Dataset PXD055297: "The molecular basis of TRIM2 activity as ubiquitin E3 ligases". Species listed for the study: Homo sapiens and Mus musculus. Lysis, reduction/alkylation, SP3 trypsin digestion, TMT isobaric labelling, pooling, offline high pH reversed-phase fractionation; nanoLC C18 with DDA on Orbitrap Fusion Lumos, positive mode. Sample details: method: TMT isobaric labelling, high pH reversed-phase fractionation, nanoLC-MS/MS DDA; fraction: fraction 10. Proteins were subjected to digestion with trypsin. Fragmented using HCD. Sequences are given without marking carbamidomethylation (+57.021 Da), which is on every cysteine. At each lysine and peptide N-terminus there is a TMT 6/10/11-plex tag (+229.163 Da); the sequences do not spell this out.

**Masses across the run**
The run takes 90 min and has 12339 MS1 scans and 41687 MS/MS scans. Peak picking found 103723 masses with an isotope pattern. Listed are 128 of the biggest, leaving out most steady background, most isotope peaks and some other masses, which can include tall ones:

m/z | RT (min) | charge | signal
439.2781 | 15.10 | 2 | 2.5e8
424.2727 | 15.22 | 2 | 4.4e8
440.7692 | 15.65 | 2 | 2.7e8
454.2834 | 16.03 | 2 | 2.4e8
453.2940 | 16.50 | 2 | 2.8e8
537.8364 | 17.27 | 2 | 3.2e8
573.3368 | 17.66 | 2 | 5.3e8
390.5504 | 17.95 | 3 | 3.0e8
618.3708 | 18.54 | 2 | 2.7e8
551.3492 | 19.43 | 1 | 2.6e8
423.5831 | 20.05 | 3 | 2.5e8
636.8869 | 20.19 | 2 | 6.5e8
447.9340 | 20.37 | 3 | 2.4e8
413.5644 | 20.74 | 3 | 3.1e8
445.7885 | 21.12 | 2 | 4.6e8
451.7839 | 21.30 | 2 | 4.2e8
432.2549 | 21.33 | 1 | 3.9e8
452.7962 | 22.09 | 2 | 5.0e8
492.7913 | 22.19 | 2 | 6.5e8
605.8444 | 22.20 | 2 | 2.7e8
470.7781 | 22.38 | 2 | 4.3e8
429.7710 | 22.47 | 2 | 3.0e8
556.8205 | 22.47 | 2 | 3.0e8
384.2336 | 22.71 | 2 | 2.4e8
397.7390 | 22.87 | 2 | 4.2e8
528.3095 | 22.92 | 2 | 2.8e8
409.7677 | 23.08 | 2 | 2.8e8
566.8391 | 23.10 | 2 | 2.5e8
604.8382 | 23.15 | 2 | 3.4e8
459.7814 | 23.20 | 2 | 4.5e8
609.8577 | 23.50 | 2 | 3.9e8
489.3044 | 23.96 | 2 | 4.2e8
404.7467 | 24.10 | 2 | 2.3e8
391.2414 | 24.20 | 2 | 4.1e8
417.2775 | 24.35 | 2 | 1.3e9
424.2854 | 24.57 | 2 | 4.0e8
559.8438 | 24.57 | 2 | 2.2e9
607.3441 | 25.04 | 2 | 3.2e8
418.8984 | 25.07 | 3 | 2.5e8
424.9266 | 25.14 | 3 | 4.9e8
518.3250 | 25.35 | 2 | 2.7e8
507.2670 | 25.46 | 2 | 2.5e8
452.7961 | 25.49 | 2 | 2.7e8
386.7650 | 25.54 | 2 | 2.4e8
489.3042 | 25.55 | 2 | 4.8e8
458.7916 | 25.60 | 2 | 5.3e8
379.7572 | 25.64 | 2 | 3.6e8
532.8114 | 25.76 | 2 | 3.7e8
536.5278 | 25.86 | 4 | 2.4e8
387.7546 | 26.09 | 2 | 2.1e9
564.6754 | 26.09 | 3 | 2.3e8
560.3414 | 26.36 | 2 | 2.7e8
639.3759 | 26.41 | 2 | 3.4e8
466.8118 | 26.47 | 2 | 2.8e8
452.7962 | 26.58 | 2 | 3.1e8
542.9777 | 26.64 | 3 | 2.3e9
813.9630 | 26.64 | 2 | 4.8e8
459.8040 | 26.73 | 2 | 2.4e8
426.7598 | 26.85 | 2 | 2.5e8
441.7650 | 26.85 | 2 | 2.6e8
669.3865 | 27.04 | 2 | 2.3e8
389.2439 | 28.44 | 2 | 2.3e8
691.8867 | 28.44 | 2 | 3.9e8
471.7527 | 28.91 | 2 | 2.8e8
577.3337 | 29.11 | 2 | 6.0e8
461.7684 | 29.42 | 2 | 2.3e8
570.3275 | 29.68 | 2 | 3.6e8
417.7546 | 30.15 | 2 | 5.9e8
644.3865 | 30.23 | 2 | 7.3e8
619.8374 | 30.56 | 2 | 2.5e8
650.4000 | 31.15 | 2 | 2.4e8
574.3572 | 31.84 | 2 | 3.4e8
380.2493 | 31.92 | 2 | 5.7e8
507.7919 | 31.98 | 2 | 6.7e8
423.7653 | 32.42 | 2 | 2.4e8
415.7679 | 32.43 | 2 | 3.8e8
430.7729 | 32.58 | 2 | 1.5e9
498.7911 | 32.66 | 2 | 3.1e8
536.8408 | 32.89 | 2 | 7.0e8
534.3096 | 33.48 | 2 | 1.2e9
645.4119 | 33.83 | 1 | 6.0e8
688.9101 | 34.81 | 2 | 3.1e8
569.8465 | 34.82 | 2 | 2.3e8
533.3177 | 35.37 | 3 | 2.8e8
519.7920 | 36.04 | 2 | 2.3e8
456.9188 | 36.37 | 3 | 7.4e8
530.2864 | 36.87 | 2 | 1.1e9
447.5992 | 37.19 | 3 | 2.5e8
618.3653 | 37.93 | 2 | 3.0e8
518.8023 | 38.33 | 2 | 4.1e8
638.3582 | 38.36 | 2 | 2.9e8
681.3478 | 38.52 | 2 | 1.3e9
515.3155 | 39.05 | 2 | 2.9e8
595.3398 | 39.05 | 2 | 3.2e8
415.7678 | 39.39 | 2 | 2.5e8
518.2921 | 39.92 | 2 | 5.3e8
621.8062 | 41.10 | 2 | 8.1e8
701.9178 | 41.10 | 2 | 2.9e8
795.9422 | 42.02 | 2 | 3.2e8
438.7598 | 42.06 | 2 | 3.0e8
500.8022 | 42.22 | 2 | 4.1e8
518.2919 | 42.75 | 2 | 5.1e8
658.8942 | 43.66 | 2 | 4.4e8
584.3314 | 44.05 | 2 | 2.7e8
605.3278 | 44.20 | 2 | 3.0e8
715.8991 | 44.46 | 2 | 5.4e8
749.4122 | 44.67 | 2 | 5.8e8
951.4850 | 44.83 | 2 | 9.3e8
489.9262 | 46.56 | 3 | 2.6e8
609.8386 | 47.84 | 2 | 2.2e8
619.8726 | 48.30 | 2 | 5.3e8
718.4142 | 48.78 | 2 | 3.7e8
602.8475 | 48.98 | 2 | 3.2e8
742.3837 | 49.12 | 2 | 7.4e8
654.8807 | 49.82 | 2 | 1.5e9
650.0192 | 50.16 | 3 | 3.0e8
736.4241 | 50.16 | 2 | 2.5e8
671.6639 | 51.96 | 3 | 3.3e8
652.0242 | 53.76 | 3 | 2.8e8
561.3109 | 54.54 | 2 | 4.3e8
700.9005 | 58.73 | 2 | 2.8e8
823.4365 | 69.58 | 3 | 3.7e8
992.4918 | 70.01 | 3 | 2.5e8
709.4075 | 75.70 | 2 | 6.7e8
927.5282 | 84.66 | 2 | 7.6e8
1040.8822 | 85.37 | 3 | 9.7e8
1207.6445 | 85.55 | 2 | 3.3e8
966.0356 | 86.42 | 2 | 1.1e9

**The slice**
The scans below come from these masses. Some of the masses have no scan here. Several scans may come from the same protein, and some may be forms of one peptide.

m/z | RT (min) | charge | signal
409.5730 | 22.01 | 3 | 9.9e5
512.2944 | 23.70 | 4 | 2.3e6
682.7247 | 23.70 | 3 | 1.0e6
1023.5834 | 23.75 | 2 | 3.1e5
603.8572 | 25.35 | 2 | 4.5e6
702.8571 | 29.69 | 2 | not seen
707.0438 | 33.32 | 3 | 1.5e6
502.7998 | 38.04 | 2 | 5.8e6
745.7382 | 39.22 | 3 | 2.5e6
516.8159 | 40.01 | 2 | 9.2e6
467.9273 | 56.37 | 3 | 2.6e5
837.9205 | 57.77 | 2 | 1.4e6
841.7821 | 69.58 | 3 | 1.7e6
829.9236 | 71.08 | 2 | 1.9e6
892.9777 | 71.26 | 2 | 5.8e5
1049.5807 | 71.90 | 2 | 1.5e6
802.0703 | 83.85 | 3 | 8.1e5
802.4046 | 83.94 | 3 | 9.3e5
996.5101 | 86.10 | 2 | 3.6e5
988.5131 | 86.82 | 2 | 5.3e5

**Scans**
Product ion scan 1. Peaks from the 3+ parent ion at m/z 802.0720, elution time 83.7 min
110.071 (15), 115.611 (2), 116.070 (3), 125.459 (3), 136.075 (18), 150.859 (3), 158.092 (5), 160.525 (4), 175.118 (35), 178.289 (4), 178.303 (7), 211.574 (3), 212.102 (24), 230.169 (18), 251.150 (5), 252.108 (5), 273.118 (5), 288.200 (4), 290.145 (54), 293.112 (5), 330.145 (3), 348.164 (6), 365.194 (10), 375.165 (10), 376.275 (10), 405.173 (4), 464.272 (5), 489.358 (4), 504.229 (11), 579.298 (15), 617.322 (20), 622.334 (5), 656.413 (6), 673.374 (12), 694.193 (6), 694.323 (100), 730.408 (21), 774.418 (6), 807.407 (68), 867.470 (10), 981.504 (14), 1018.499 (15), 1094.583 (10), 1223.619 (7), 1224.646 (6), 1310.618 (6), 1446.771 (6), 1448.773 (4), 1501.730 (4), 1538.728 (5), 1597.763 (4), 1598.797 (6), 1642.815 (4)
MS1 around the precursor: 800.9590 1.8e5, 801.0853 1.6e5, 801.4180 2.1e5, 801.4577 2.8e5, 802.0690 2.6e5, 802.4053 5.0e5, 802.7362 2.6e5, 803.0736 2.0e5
Top hit: SFDDIPNYELNHLIVDDR [99%]
Protein: Carbohydrate sulfotransferase 12 (Chst12, Q99LL3)
Labelled peaks: 694.323 = b4 | 807.407 = b5 | 290.145 = y2 | 175.118 = y1 | 212.102 = internal PN | 730.408 = y6 | 617.322 = y5 | 230.169 = cleaved tag | 136.075 = Y immonium | 110.071 = H immonium | 579.298 = b3 | 1018.499 = b7 | 981.504 = y8 | 365.194 = internal LNH | 375.165 = internal PNY | 867.470 = y7 | 1094.583 = y9 | 1223.619 = y10 | 1310.618 = b9 | 273.118 = y2-NH3 | 252.108 = internal NH | 464.272 = b2 | 293.112 = internal YE | 251.150 = internal HL | 158.092 = y1-NH3 | 405.173 = y3

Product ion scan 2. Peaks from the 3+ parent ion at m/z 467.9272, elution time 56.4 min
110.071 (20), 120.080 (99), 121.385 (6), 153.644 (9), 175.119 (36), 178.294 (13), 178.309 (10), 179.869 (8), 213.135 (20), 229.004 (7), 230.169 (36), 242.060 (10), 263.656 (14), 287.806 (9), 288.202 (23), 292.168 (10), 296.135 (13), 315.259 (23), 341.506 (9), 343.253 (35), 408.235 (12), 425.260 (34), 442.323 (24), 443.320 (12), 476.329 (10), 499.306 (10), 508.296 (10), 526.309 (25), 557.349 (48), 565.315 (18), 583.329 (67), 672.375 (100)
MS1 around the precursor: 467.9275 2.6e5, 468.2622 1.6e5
Top hit: IVDDFGTHLR [99%]
Protein: Sorting nexin-13 (Snx13, Q6PHS6)
Labelled peaks: 672.375 = b4 | 120.080 = F immonium | 583.329 = y5 | 557.349 = b3 | 175.119 = y1 | 230.169 = cleaved tag | 343.253 = b1 | 425.260 = y3 | 526.309 = y4 | 442.323 = b2 | 315.259 = a1 | 288.202 = y2 | 213.135 = y3++ | 110.071 = H immonium | 565.315 = y5-H2O | 263.656 = y4++ | 296.135 = internal GTH | 408.235 = y3-NH3 | 508.296 = y4-H2O | 292.168 = y5++

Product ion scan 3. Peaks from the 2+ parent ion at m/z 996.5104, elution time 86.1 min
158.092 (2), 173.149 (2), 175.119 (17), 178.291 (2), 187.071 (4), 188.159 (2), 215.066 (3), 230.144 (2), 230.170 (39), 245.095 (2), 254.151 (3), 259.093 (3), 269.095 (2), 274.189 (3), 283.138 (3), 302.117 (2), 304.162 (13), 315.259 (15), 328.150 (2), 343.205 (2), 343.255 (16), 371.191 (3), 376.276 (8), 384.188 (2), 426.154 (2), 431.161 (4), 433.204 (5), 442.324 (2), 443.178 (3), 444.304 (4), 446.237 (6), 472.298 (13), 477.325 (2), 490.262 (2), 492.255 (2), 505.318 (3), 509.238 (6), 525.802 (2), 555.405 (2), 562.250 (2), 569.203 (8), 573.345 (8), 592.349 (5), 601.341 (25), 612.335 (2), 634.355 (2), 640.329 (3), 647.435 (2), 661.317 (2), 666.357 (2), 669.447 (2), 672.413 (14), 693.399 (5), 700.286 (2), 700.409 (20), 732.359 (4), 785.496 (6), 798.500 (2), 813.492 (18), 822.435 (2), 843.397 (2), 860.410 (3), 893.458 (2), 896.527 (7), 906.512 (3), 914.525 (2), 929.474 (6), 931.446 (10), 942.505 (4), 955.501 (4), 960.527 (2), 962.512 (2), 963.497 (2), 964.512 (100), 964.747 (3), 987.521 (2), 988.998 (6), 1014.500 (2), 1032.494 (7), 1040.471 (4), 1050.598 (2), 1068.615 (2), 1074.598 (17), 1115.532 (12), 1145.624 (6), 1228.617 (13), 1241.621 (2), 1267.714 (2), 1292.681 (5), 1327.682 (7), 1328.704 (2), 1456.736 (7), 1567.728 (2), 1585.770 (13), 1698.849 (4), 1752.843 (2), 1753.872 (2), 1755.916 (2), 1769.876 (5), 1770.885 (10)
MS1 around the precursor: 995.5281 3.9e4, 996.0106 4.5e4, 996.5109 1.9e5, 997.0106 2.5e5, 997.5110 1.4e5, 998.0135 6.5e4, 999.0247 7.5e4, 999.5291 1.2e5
Top hit: IEEVLM[Oxidation]TAQAVEEER [99%]
Protein: Rho guanine nucleotide exchange factor 12 (Arhgef12, Q8R4H2)
Labelled peaks: 964.512 = precursor-CH4SO++ | 230.170 = cleaved tag | 601.341 = b3 | 700.409 = b4 | 813.492 = b5 | 175.119 = y1 | 343.255 = b1 | 315.259 = a1 | 672.413 = a4 | 1228.617 = y11-CH4SO | 1585.770 = y14-CH4SO | 304.162 = y2 | 472.298 = b2 | 1115.532 = y10-CH4SO | 931.446 = y8 | 573.345 = a3 | 1327.682 = y12-CH4SO | 1032.494 = y9 | 896.527 = b6-CH4SO | 1456.736 = y13-CH4SO | 785.496 = a5 | 433.204 = y3 | 732.359 = y6 | 444.304 = a2 | 860.410 = y7 | 1267.714 = b10-CH4SO | 158.092 = y1-NH3 | 661.317 = y5 | 1068.615 = b8-CH4SO | 562.250 = y4 | 960.527 = b6

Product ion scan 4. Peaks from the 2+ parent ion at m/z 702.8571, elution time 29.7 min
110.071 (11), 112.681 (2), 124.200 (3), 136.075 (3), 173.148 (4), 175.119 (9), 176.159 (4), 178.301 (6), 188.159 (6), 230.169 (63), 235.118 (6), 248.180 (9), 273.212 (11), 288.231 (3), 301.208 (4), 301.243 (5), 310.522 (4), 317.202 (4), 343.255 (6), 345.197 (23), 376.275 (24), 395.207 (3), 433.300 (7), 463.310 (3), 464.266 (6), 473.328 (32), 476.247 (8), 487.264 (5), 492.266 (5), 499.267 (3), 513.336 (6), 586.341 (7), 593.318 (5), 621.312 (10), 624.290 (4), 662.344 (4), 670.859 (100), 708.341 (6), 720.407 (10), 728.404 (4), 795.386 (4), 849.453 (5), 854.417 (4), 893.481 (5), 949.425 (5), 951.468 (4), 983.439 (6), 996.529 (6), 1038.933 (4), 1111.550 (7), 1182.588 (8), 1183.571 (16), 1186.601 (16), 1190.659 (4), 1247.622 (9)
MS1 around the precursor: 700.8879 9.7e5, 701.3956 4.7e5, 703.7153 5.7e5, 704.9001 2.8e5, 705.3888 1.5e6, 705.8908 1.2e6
Top hit: DFESSSM[Oxidation]K [98%]
Protein: E3 ubiquitin-protein ligase RBBP6 (Rbbp6, P97868)
Labelled peaks: 670.859 = precursor-CH4SO++ | 230.169 = cleaved tag | 376.275 = y1 | 345.197 = b1 | 720.407 = y5-CH4SO | 621.312 = b3 | 708.341 = b4 | 464.266 = a2 | 593.318 = a3 | 492.266 = b2 | 849.453 = y6-CH4SO | 317.202 = a1 | 795.386 = b5

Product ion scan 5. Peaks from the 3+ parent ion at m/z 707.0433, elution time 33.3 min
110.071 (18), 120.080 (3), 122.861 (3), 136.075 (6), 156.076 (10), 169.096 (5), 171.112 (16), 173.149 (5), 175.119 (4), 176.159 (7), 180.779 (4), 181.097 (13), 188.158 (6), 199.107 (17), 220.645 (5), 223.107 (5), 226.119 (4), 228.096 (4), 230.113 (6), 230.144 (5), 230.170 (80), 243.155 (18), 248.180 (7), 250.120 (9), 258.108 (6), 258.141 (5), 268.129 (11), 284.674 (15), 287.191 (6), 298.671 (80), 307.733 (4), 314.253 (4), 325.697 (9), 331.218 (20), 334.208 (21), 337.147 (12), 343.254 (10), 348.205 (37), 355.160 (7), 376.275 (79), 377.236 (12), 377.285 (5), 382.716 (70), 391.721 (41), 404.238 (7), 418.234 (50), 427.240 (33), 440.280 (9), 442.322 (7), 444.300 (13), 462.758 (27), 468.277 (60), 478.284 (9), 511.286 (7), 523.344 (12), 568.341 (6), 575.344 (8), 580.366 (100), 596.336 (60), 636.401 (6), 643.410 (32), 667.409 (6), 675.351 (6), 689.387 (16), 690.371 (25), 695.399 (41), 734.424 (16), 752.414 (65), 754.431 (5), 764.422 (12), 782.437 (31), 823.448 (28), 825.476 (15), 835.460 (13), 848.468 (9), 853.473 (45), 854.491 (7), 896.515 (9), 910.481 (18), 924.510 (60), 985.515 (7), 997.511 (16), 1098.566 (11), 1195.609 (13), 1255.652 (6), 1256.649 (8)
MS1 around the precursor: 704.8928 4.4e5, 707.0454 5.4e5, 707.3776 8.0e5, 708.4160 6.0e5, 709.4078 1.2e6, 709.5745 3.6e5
Top hit: THQVSAAPTSSAGDGFK [99%]
Protein: Sterol carrier protein 2 (Scp2, P32020)
Labelled peaks: 580.366 = y3 | 230.170 = cleaved tag | 298.671 = b3++ | 376.275 = y1 | 382.716 = b5-H2O++ | 752.414 = y5 | 924.510 = b7 | 468.277 = b2 | 596.336 = b3 | 418.234 = b6-H2O++ | 853.473 = b6 | 695.399 = b4 | 391.721 = b5++ | 348.205 = b4++ | 427.240 = b6++ | 782.437 = b5 | 823.448 = y6 | 462.758 = b7++ | 331.218 = b1 | 910.481 = y7 | 110.071 = H immonium | 199.107 = internal PT | 171.112 = internal PT-CO | 997.511 = y8 | 825.476 = a6 | 835.460 = b6-H2O | 181.097 = internal PT-H2O | 1195.609 = y10 | 764.422 = b5-H2O | 523.344 = y2 | 1098.566 = y9 | 440.280 = a2 | 896.515 = a7 | 511.286 = b8++ | 667.409 = a4 | 568.341 = a3 | 675.351 = b12-H2O++ | 230.113 = internal SAA | 169.096 = internal AP | 120.080 = F immonium

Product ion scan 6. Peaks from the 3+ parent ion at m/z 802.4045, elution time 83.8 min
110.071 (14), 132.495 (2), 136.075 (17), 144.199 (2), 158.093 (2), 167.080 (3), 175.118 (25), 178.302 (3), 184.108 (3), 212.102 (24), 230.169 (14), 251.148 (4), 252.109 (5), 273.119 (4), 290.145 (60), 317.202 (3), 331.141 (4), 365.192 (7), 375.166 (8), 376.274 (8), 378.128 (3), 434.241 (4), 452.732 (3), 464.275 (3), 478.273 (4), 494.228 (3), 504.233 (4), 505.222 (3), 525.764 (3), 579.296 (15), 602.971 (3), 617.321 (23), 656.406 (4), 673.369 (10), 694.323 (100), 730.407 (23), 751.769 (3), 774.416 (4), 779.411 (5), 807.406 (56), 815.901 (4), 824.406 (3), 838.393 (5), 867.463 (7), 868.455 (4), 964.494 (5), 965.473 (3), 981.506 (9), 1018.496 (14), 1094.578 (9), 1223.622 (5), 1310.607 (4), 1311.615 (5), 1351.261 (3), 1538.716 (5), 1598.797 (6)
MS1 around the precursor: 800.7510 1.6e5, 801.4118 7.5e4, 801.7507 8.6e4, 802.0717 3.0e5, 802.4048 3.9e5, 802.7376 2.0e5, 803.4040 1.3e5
Top hit: SFDDIPNYELNHLIVDDR selected as M+1 [99%]
Protein: Carbohydrate sulfotransferase 12 (Chst12, Q99LL3)
Labelled peaks: 694.323 = b4 | 290.145 = y2 | 807.406 = b5 | 175.118 = y1 | 212.102 = internal PN | 617.321 = y5 | 730.407 = y6 | 136.075 = Y immonium | 579.296 = b3 | 110.071 = H immonium | 230.169 = cleaved tag | 1018.496 = b7 | 1094.578 = y9 | 981.506 = y8 | 375.166 = internal PNY | 867.463 = y7 | 365.192 = internal LNH | 964.494 = y8-NH3 | 1223.622 = y10 | 252.109 = internal NH | 1311.615 = b9 isotope | 779.411 = a5 | 504.233 = y4 | 1310.607 = b9 | 478.273 = internal LNHL | 273.119 = y2-NH3 | 434.241 = y7++ | 251.148 = internal HL | 317.202 = b1 | 464.275 = b2 | 378.128 = internal FDD | 184.108 = internal PN-CO | 158.093 = y1-NH3

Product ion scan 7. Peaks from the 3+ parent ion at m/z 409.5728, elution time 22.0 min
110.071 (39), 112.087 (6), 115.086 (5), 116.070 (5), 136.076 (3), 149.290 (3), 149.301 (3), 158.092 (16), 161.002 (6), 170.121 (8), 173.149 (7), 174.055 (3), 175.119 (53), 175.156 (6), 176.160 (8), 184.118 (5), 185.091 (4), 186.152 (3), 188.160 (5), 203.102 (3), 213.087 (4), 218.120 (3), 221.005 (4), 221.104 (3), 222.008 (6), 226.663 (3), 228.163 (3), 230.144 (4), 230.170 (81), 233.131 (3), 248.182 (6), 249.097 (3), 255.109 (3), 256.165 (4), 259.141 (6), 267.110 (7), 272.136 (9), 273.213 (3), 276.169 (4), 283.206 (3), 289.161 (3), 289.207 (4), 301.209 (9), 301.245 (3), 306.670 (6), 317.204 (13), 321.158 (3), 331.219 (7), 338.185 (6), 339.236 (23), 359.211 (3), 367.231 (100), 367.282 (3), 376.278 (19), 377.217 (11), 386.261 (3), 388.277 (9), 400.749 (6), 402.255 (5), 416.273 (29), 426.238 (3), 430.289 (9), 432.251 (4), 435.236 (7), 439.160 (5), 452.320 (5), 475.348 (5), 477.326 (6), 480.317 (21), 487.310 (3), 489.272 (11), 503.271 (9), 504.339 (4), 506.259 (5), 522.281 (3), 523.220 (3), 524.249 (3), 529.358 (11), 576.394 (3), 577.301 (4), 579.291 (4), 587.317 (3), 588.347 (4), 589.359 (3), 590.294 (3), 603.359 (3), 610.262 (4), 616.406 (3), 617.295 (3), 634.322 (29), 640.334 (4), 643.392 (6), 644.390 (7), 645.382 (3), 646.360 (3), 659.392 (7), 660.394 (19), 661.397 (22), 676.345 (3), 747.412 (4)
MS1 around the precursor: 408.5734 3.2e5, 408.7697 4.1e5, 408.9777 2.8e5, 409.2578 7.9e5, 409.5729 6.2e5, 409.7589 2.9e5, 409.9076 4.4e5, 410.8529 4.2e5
Top hit: HIIGAETTR [99%]
Protein: Sorting nexin-13 (Snx13, Q6PHS6)
Labelled peaks: 367.231 = b1 | 230.170 = cleaved tag | 175.119 = y1 | 110.071 = H immonium | 634.322 = y6 | 339.236 = a1 | 480.317 = b2 | 158.092 = y1-NH3 | 377.217 = y3 | 259.141 = y2-NH3 | 112.087 = R-NH3 immonium | 184.118 = b1++ | 452.320 = a2 | 506.259 = y4 | 276.169 = y2 | 577.301 = y5 | 747.412 = y7 | 617.295 = y6-NH3 | 359.211 = y3-H2O

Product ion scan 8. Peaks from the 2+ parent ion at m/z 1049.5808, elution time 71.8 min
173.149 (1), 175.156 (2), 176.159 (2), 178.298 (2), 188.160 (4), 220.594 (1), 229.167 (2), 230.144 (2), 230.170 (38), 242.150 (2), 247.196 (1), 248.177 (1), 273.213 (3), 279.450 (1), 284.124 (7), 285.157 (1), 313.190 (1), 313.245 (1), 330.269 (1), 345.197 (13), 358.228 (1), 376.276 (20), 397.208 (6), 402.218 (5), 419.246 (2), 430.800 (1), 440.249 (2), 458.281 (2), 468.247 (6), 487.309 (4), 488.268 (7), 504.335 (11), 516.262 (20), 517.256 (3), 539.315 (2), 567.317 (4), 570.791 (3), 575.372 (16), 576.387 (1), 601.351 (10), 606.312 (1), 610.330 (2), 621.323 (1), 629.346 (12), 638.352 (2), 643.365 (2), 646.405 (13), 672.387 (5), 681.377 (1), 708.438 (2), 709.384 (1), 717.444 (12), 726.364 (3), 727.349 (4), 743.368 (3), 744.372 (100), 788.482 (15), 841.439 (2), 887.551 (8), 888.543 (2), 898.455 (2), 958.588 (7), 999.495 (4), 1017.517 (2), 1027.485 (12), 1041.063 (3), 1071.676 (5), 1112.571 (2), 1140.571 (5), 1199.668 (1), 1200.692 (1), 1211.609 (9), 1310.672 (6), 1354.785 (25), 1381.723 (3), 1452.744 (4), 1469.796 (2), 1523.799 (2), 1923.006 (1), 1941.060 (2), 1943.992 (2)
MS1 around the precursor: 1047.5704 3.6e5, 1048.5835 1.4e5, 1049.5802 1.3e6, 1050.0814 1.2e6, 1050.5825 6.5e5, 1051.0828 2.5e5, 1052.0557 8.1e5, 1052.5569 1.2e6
Top hit: DGNLDPGELAVAAAAQK [99%]
Protein: Valine--tRNA ligase, mitochondrial (Vars2, Q3U2A8)
Labelled peaks: 744.372 = b5 | 230.170 = cleaved tag | 1354.785 = y12 | 516.262 = b3 | 376.276 = y1 | 575.372 = y3 | 788.482 = y6 | 345.197 = b1 | 646.405 = y4 | 1027.485 = b8 | 629.346 = b4 | 717.444 = y5 | 504.335 = y2 | 601.351 = a4 | 1211.609 = b10 | 887.551 = y7 | 284.124 = internal PGE | 488.268 = a3 | 958.588 = y8 | 468.247 = internal PGELA | 1310.672 = b11 | 397.208 = internal PGEL | 402.218 = b2 | 1140.571 = b9 | 1071.676 = y9 | 487.309 = y2-NH3 | 727.349 = b5-NH3 | 1452.744 = b13 | 567.317 = internal PGELAV | 999.495 = a8 | 1381.723 = b12 | 726.364 = b5-H2O | 1041.063 = precursor-NH3++ | 1469.796 = y13 | 898.455 = b7 | 1523.799 = b14 | 242.150 = internal AVA | 1112.571 = a9 | 285.157 = internal GNL | 313.190 = internal AVAA

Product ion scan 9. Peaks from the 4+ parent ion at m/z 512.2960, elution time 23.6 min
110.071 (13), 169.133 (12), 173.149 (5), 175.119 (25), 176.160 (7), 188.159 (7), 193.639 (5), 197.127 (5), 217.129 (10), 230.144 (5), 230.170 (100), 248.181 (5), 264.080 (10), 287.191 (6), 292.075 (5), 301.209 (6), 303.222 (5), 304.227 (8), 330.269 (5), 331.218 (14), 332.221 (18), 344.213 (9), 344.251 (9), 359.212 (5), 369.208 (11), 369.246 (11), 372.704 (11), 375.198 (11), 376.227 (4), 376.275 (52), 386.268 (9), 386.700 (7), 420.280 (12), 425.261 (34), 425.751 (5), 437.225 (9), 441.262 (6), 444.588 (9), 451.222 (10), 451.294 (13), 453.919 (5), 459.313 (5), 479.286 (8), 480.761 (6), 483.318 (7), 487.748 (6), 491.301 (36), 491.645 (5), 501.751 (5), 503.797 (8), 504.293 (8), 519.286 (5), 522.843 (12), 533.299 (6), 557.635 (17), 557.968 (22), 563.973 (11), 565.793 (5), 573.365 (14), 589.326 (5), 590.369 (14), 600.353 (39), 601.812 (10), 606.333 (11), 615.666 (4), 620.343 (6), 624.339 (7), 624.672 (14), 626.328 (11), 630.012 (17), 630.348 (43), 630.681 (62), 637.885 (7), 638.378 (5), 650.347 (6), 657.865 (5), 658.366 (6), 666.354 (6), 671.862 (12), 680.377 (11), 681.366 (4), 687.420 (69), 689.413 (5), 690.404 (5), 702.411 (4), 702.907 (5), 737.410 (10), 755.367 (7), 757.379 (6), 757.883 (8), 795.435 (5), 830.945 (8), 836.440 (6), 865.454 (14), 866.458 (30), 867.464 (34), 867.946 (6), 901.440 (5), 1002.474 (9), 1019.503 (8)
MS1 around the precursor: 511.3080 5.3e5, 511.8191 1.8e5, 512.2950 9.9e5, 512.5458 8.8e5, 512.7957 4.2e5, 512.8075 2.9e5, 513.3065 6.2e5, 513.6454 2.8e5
Top hit: RPCEETKPVDK [99%]
Protein: E3 ubiquitin-protein ligase RBBP6 (Rbbp6, P97868)
Labelled peaks: 230.170 = cleaved tag | 687.420 = y4 | 376.275 = y1 | 491.301 = y2 | 557.968 = b10+++ isotope | 557.635 = b10+++ | 590.369 = y3 | 573.365 = y6++ | 522.843 = y5++ | 671.862 = b7-NH3++ | 680.377 = b7++ | 626.328 = b3-NH3 | 451.222 = b5++ | 1002.474 = b6 | 344.213 = y4++ | 386.268 = b1 | 830.945 = y10++ | 386.700 = b4++ | 637.885 = y7++ | 483.318 = b2 | 755.367 = b4-NH3 | 501.751 = b6++ | 193.639 = b1++ | 702.907 = y8++ isotope | 901.440 = b5 | 519.286 = b9+++ | 453.919 = b7+++ | 702.411 = y8++

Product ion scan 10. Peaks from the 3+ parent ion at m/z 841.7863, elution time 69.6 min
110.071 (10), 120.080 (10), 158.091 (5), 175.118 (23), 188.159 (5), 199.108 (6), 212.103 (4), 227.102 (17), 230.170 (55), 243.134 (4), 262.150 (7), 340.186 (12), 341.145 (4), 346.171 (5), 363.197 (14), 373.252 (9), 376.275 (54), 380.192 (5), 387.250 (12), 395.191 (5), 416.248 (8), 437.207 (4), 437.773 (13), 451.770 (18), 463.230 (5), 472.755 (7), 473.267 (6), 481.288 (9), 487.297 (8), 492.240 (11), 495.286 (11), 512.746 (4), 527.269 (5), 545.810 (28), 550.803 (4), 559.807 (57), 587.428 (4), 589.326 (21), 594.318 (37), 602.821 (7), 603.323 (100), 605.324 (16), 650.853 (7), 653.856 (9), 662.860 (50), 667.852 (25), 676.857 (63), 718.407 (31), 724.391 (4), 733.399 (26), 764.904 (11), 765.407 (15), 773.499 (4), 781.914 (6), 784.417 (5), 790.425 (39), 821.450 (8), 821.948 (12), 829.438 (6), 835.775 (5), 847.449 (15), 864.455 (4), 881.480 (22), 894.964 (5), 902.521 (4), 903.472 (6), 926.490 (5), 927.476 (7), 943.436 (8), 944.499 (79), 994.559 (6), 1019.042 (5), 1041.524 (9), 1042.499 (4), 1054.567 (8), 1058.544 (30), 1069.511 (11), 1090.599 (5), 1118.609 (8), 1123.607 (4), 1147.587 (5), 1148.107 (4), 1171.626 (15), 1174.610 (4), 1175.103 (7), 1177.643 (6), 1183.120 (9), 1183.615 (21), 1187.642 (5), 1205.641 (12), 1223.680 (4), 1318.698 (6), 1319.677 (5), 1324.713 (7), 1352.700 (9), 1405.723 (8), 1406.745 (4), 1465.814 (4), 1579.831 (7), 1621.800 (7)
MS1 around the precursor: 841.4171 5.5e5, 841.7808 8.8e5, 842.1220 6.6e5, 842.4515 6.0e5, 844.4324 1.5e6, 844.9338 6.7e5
Top hit: KGEESESFLNPELLETSR [99%]
Protein: E3 ubiquitin-protein ligase RBBP6 (Rbbp6, P97868)
Labelled peaks: 603.323 = b7++ | 944.499 = y8 | 676.857 = b8++ | 559.807 = b6++ | 230.170 = cleaved tag | 790.425 = b10++ | 594.318 = b7-H2O++ | 718.407 = y6 | 1058.544 = y9 | 733.399 = b9++ | 667.852 = b8-H2O++ | 175.118 = y1 | 451.770 = b4++ | 227.102 = internal PE | 605.324 = y5 | 1171.626 = y10 | 847.449 = y7 | 363.197 = y3 | 340.186 = internal PEL | 1205.641 = b7 | 387.250 = b3++ | 492.240 = y4 | 495.286 = b5++ | 120.080 = F immonium | 1041.524 = y9-NH3 | 1352.700 = b8 | 1405.723 = y12 | 1118.609 = b6 | 927.476 = y8-NH3 | 1324.713 = a8 | 1175.103 = b17++ | 1579.831 = b10 | 1621.800 = y14 | 472.755 = y8++ | 262.150 = y2 | 650.853 = y11-H2O++ | 903.472 = b12++ | 829.438 = y7-H2O | 1318.698 = y11 | 199.108 = internal PE-CO | 781.914 = b10-NH3++ | 1177.643 = a7 | 158.091 = y1-NH3 | 835.775 = precursor-H2O+++ | 926.490 = y8-H2O | 346.171 = y3-NH3 | 212.103 = internal NP | 341.145 = internal NPE | 587.428 = b1 | 550.803 = b6-H2O++ | 243.134 = internal EL | 724.391 = b9-H2O++

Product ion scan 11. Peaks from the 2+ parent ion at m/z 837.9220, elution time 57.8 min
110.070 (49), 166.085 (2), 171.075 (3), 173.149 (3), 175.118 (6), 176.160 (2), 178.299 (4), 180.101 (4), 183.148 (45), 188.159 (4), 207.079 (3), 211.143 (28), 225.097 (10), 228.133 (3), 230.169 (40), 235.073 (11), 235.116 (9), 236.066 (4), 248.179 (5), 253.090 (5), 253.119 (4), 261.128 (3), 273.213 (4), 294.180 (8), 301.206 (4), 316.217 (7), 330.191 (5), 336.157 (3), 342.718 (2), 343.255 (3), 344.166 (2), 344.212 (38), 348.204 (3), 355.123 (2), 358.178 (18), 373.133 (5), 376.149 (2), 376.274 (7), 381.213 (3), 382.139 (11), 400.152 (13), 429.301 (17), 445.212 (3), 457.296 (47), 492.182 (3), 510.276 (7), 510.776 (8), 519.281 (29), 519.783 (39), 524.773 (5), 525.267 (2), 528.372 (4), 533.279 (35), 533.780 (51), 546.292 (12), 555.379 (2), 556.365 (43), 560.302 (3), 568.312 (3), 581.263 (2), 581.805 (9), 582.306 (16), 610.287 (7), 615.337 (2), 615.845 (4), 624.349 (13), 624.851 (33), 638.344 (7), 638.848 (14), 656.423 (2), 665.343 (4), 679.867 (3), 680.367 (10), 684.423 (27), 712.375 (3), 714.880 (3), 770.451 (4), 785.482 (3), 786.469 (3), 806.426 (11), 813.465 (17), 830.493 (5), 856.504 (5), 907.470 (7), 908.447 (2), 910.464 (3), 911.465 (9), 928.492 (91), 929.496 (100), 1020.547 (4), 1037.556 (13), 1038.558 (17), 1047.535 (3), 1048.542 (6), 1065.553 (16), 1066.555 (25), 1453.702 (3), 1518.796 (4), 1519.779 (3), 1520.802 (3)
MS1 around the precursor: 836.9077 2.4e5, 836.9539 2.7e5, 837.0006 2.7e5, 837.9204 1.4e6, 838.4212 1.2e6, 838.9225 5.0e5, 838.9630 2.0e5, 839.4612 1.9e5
Top hit: NIVQEDHPIM[Oxidation]SF [99%]
Protein: WD repeat-containing protein 26 (Wdr26, Q8C6G8)
Labelled peaks: 929.496 = b6 isotope | 928.492 = b6 | 110.070 = H immonium | 457.296 = b2 | 556.365 = b3 | 230.169 = cleaved tag | 344.212 = b1 | 533.279 = b7++ | 684.423 = b4 | 358.178 = internal PIM[Oxidation] | 813.465 = b5 | 1038.558 = a7 isotope | 429.301 = a2 | 1065.553 = b7 | 1037.556 = a7 | 400.152 = y3 | 546.292 = y5-CH4SO | 382.139 = y3-H2O | 581.805 = b8++ | 911.465 = b6-NH3 | 316.217 = a1 | 610.287 = y5 | 638.344 = b9++ | 373.133 = internal QED | 253.119 = y2 | 528.372 = a3 | 348.204 = internal HPI | 336.157 = y3-CH4SO | 445.212 = internal PIM[Oxidation]S | 1047.535 = b7-H2O | 355.123 = internal QED-H2O | 166.085 = y1

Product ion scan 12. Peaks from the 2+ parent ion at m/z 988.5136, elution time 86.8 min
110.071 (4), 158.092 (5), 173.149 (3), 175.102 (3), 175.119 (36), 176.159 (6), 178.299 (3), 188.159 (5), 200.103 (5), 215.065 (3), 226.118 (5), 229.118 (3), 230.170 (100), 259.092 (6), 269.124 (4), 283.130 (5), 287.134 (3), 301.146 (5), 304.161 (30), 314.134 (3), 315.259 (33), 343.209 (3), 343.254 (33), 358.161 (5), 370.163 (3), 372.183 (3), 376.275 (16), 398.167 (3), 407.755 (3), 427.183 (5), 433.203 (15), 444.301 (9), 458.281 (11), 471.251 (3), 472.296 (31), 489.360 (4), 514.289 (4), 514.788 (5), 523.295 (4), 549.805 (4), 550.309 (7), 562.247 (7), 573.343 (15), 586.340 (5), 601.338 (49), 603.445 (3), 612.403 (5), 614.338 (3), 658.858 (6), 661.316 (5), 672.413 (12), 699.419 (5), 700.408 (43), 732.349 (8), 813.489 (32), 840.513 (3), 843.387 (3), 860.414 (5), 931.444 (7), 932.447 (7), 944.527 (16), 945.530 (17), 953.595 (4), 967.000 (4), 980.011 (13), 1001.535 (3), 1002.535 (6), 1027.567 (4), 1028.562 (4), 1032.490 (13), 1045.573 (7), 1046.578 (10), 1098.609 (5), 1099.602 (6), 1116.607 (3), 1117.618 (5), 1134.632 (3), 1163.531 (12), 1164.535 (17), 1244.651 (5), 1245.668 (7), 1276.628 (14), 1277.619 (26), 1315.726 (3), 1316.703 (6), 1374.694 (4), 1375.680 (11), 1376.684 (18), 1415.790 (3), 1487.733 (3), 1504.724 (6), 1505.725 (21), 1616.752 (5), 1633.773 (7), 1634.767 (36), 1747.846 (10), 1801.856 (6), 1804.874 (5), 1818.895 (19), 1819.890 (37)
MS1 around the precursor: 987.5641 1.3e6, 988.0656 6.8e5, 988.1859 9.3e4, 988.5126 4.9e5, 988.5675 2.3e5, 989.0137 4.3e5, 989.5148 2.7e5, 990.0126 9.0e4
Against scan 3, this peptide measures about 15.99 Da lighter. The peaks in common include scan 3's y2, y3, y4, y5, y6, y7, y8 and y9. Moved by the same mass: scan 3's b6 to 944.527.
Top hit: IEEVLMTAQAVEEER [99%]
Protein: Rho guanine nucleotide exchange factor 12 (Arhgef12, Q8R4H2)
Labelled peaks: 230.170 = cleaved tag | 601.338 = b3 | 700.408 = b4 | 175.119 = y1 | 315.259 = a1 | 343.254 = b1 | 813.489 = b5 | 472.296 = b2 | 304.161 = y2 | 1376.684 = y12 isotope | 945.530 = b6 isotope | 1164.535 = y10 isotope | 944.527 = b6 | 433.203 = y3 | 573.343 = a3 | 1276.628 = y11 | 980.011 = precursor-NH3++ | 1032.490 = y9 | 1163.531 = y10 | 672.413 = a4 | 1375.680 = y12 | 444.301 = a2 | 732.349 = y6 | 932.447 = y8 isotope | 1633.773 = y14 | 1045.573 = b7 | 931.444 = y8 | 562.247 = y4 | 1504.724 = y13 | 259.092 = internal EE | 158.092 = y1-NH3 | 358.161 = internal EEV | 1616.752 = y14-NH3 | 200.103 = internal AQ | 661.316 = y5 | 860.414 = y7 | 1098.609 = b8-H2O | 1028.562 = b7-H2O isotope | 1027.567 = b7-H2O | 1116.607 = b8 | 843.387 = y7-NH3 | 1315.726 = b10 | 287.134 = y2-NH3 | 229.118 = internal EV

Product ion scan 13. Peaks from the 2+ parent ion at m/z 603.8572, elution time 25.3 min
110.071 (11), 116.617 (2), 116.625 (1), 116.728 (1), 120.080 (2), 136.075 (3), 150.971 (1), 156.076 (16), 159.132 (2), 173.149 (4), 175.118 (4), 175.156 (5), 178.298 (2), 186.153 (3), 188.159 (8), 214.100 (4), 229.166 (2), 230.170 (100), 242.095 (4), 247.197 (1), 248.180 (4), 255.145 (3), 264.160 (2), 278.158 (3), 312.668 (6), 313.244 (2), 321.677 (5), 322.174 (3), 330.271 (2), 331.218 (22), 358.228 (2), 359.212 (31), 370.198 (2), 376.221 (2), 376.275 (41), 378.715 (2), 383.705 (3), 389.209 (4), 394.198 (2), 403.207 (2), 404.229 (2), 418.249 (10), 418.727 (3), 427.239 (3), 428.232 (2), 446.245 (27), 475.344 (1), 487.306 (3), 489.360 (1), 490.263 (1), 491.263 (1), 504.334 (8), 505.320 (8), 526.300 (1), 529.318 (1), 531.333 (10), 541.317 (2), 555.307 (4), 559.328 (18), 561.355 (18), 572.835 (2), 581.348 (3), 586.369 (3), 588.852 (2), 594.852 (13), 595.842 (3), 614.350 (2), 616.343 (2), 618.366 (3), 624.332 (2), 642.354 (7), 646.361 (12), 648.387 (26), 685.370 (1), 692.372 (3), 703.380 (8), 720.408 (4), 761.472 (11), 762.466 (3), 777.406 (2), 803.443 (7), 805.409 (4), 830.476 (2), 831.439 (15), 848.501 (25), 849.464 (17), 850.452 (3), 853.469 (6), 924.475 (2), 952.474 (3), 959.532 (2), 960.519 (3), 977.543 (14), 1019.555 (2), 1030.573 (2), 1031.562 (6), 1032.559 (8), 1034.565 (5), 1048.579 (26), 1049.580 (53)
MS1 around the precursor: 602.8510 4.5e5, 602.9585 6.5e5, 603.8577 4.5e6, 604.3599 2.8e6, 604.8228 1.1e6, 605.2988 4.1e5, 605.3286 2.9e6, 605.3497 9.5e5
Top hit: ESLSGQK [98%]
Protein: E3 ubiquitin-protein ligase RBBP6 (Rbbp6, P97868)
Labelled peaks: 230.170 = cleaved tag | 376.275 = y1 | 359.212 = b1 | 446.245 = b2 | 648.387 = y4 | 848.501 = y6 | 331.218 = a1 | 561.355 = y3 | 559.328 = b3 | 831.439 = b6 | 594.852 = precursor-H2O++ | 646.361 = b4 | 761.472 = y5 | 531.333 = a3 | 418.249 = a2 | 703.380 = b5 | 504.334 = y2 | 803.443 = a6 | 618.366 = a4 | 487.306 = y2-NH3 | 541.317 = b3-H2O | 428.232 = b2-H2O | 685.370 = b5-H2O

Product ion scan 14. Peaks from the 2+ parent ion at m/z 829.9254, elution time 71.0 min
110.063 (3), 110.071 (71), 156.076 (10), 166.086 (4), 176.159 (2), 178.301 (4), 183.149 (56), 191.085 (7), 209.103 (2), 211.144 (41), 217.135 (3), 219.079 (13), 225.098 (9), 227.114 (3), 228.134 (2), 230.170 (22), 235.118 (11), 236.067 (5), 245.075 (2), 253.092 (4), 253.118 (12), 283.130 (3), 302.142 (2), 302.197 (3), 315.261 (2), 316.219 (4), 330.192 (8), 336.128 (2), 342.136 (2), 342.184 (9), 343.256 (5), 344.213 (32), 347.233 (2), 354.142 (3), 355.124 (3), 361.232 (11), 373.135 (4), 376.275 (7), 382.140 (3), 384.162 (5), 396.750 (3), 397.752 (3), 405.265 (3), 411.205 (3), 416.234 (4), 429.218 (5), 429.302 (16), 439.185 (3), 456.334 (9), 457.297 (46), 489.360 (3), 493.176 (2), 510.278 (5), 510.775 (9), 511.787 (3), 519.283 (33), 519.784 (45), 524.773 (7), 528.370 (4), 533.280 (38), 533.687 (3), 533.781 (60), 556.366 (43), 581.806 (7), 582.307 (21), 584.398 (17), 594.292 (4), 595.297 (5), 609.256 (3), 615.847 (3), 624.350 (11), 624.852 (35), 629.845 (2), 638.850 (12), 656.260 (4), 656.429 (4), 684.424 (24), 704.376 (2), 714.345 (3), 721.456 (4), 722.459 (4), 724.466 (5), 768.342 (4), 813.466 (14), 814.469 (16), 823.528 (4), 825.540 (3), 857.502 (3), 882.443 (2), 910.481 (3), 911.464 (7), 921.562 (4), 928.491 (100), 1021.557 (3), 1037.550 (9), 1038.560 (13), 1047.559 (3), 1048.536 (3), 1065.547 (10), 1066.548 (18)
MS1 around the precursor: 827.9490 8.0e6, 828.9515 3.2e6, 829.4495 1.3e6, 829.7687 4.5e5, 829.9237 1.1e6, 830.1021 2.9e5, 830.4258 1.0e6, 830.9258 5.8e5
Relative to scan 11, the neutral mass is about 15.99 Da lighter. The peaks in common include scan 11's b4, b5, b6, b7, b7++, b8++, y1 and y2. Moved by the same mass: that scan's y3 to 384.162, y5 to 594.292.
Top hit: NIVQEDHPIMSF [99%]
Protein: WD repeat-containing protein 26 (Wdr26, Q8C6G8)
Labelled peaks: 928.491 = b6 | 110.071 = H immonium | 183.149 = internal PI-CO | 457.297 = b2 | 556.366 = b3 | 211.144 = internal PI | 533.280 = b7++ | 344.213 = b1 | 684.424 = b4 | 230.170 = cleaved tag | 429.302 = a2 | 813.466 = b5 | 219.079 = internal MS | 253.118 = y2 | 235.118 = internal HP | 1065.547 = b7 | 342.184 = internal PIM | 1037.550 = a7 | 225.098 = internal DH-CO | 191.085 = internal MS-CO | 581.806 = b8++ | 911.464 = b6-NH3 | 384.162 = y3 | 429.218 = internal PIMS | 528.370 = a3 | 316.219 = a1 | 656.429 = a4 | 594.292 = y5 | 373.135 = internal QED | 253.092 = internal DH | 166.086 = y1 | 910.481 = b6-H2O | 355.124 = internal QED-H2O | 245.075 = internal ED | 228.134 = internal VQ

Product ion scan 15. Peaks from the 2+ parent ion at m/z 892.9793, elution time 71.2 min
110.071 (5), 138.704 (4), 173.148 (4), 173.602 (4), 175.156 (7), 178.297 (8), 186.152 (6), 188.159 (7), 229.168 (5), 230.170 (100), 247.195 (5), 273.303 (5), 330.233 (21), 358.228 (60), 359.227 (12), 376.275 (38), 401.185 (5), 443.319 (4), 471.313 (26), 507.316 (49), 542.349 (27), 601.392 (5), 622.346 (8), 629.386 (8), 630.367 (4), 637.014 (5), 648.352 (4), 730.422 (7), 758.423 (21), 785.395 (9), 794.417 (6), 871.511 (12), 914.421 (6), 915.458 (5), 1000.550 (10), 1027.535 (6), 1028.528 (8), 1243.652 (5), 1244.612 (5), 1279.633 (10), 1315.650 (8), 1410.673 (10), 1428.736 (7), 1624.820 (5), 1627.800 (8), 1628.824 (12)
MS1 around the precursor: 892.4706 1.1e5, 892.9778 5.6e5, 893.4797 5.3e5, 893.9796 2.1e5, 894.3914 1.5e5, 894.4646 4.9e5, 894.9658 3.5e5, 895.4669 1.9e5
Top hit: QLASELEYDMK [99%]
Protein: Condensin-2 complex subunit D3 (Ncapd3, Q6ZQK0)
Labelled peaks: 230.170 = cleaved tag | 358.228 = b1 | 507.316 = y2 | 376.275 = y1 | 542.349 = b3 | 471.313 = b2 | 758.423 = b5 | 330.233 = a1 | 871.511 = b6 | 1000.550 = b7 | 629.386 = b4 | 622.346 = y3 | 1027.535 = y6 | 443.319 = a2

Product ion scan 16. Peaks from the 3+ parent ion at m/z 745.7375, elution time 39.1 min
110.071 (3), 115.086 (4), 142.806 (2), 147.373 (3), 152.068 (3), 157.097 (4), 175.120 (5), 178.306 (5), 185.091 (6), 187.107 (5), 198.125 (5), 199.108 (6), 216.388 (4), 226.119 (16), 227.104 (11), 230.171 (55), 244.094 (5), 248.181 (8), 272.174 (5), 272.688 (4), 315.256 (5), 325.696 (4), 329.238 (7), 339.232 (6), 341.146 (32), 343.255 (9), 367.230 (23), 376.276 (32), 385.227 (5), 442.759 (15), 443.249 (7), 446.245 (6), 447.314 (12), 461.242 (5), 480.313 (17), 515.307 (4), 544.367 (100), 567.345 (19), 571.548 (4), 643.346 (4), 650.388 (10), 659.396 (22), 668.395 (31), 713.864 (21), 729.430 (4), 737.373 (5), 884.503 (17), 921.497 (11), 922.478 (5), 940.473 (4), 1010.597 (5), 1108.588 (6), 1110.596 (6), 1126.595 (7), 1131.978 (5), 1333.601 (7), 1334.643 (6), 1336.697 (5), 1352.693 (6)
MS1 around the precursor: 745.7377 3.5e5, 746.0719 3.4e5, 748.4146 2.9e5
Top hit: HLSTPSSVSPEPQDPAK [99%]
Protein: Rho guanine nucleotide exchange factor 12 (Arhgef12, Q8R4H2)
Labelled peaks: 544.367 = y3 | 230.171 = cleaved tag | 341.146 = internal PQD | 376.276 = y1 | 668.395 = b4 | 367.230 = b1 | 659.396 = y4 | 567.345 = b3 | 480.313 = b2 | 884.503 = y6 | 226.119 = internal PQ | 442.759 = y6++ | 447.314 = y2 | 921.497 = b7-H2O | 227.104 = internal PE | 650.388 = b4-H2O | 185.091 = internal PS | 199.108 = internal TP | 339.232 = a1 | 1110.596 = y8 | 244.094 = internal QD | 198.125 = internal PQ-CO | 385.227 = y5-H2O++ | 187.107 = internal SV | 157.097 = internal PS-CO | 325.696 = b4-H2O++ | 272.688 = y3++ | 110.071 = H immonium

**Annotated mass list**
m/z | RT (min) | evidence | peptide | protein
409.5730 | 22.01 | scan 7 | HIIGAETTR | Snx13
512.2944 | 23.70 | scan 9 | RPCEETKPVDK | Rbbp6
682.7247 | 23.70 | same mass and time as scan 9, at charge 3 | RPCEETKPVDK | Rbbp6
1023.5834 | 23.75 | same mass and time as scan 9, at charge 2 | RPCEETKPVDK | Rbbp6
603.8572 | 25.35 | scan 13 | ESLSGQK | Rbbp6
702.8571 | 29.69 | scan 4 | DFESSSM[Oxidation]K | Rbbp6
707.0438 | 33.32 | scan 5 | THQVSAAPTSSAGDGFK | Scp2
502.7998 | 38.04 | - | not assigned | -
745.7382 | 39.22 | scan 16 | HLSTPSSVSPEPQDPAK | Arhgef12
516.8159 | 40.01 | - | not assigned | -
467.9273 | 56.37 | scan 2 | IVDDFGTHLR | Snx13
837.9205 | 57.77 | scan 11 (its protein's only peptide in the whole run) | NIVQEDHPIM[Oxidation]SF | Wdr26 (rests on one peptide)
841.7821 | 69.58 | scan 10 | KGEESESFLNPELLETSR | Rbbp6
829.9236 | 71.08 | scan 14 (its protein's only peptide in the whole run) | NIVQEDHPIMSF | Wdr26 (rests on one peptide)
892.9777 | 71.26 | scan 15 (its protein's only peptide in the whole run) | QLASELEYDMK | Ncapd3 (rests on one peptide)
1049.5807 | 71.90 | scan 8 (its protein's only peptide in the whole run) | DGNLDPGELAVAAAAQK | Vars2 (rests on one peptide)
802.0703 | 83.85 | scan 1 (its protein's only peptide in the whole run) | SFDDIPNYELNHLIVDDR | Chst12 (rests on one peptide)
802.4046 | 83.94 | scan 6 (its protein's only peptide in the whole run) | SFDDIPNYELNHLIVDDR selected as M+1 | Chst12 (rests on one peptide)
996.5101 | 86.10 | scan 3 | IEEVLM[Oxidation]TAQAVEEER | Arhgef12
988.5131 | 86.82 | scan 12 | IEEVLMTAQAVEEER | Arhgef12

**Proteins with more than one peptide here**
- Scans 2 and 7: 2 peptides of Sorting nexin-13 (Snx13, Q6PHS6). These scans cover residues 161-170 and 880-888 of its 957 residues.
- Scans 3, 12 and 16: 2 peptides of Rho guanine nucleotide exchange factor 12 (Arhgef12, Q8R4H2). These scans cover residues 526-540 and 629-645 of its 1543 residues.
- Scans 4, 9, 10 and 13: 4 peptides of E3 ubiquitin-protein ligase RBBP6 (Rbbp6, P97868). These scans cover residues 942-959, 1159-1166, 1507-1513 and 1553-1563 of its 1790 residues.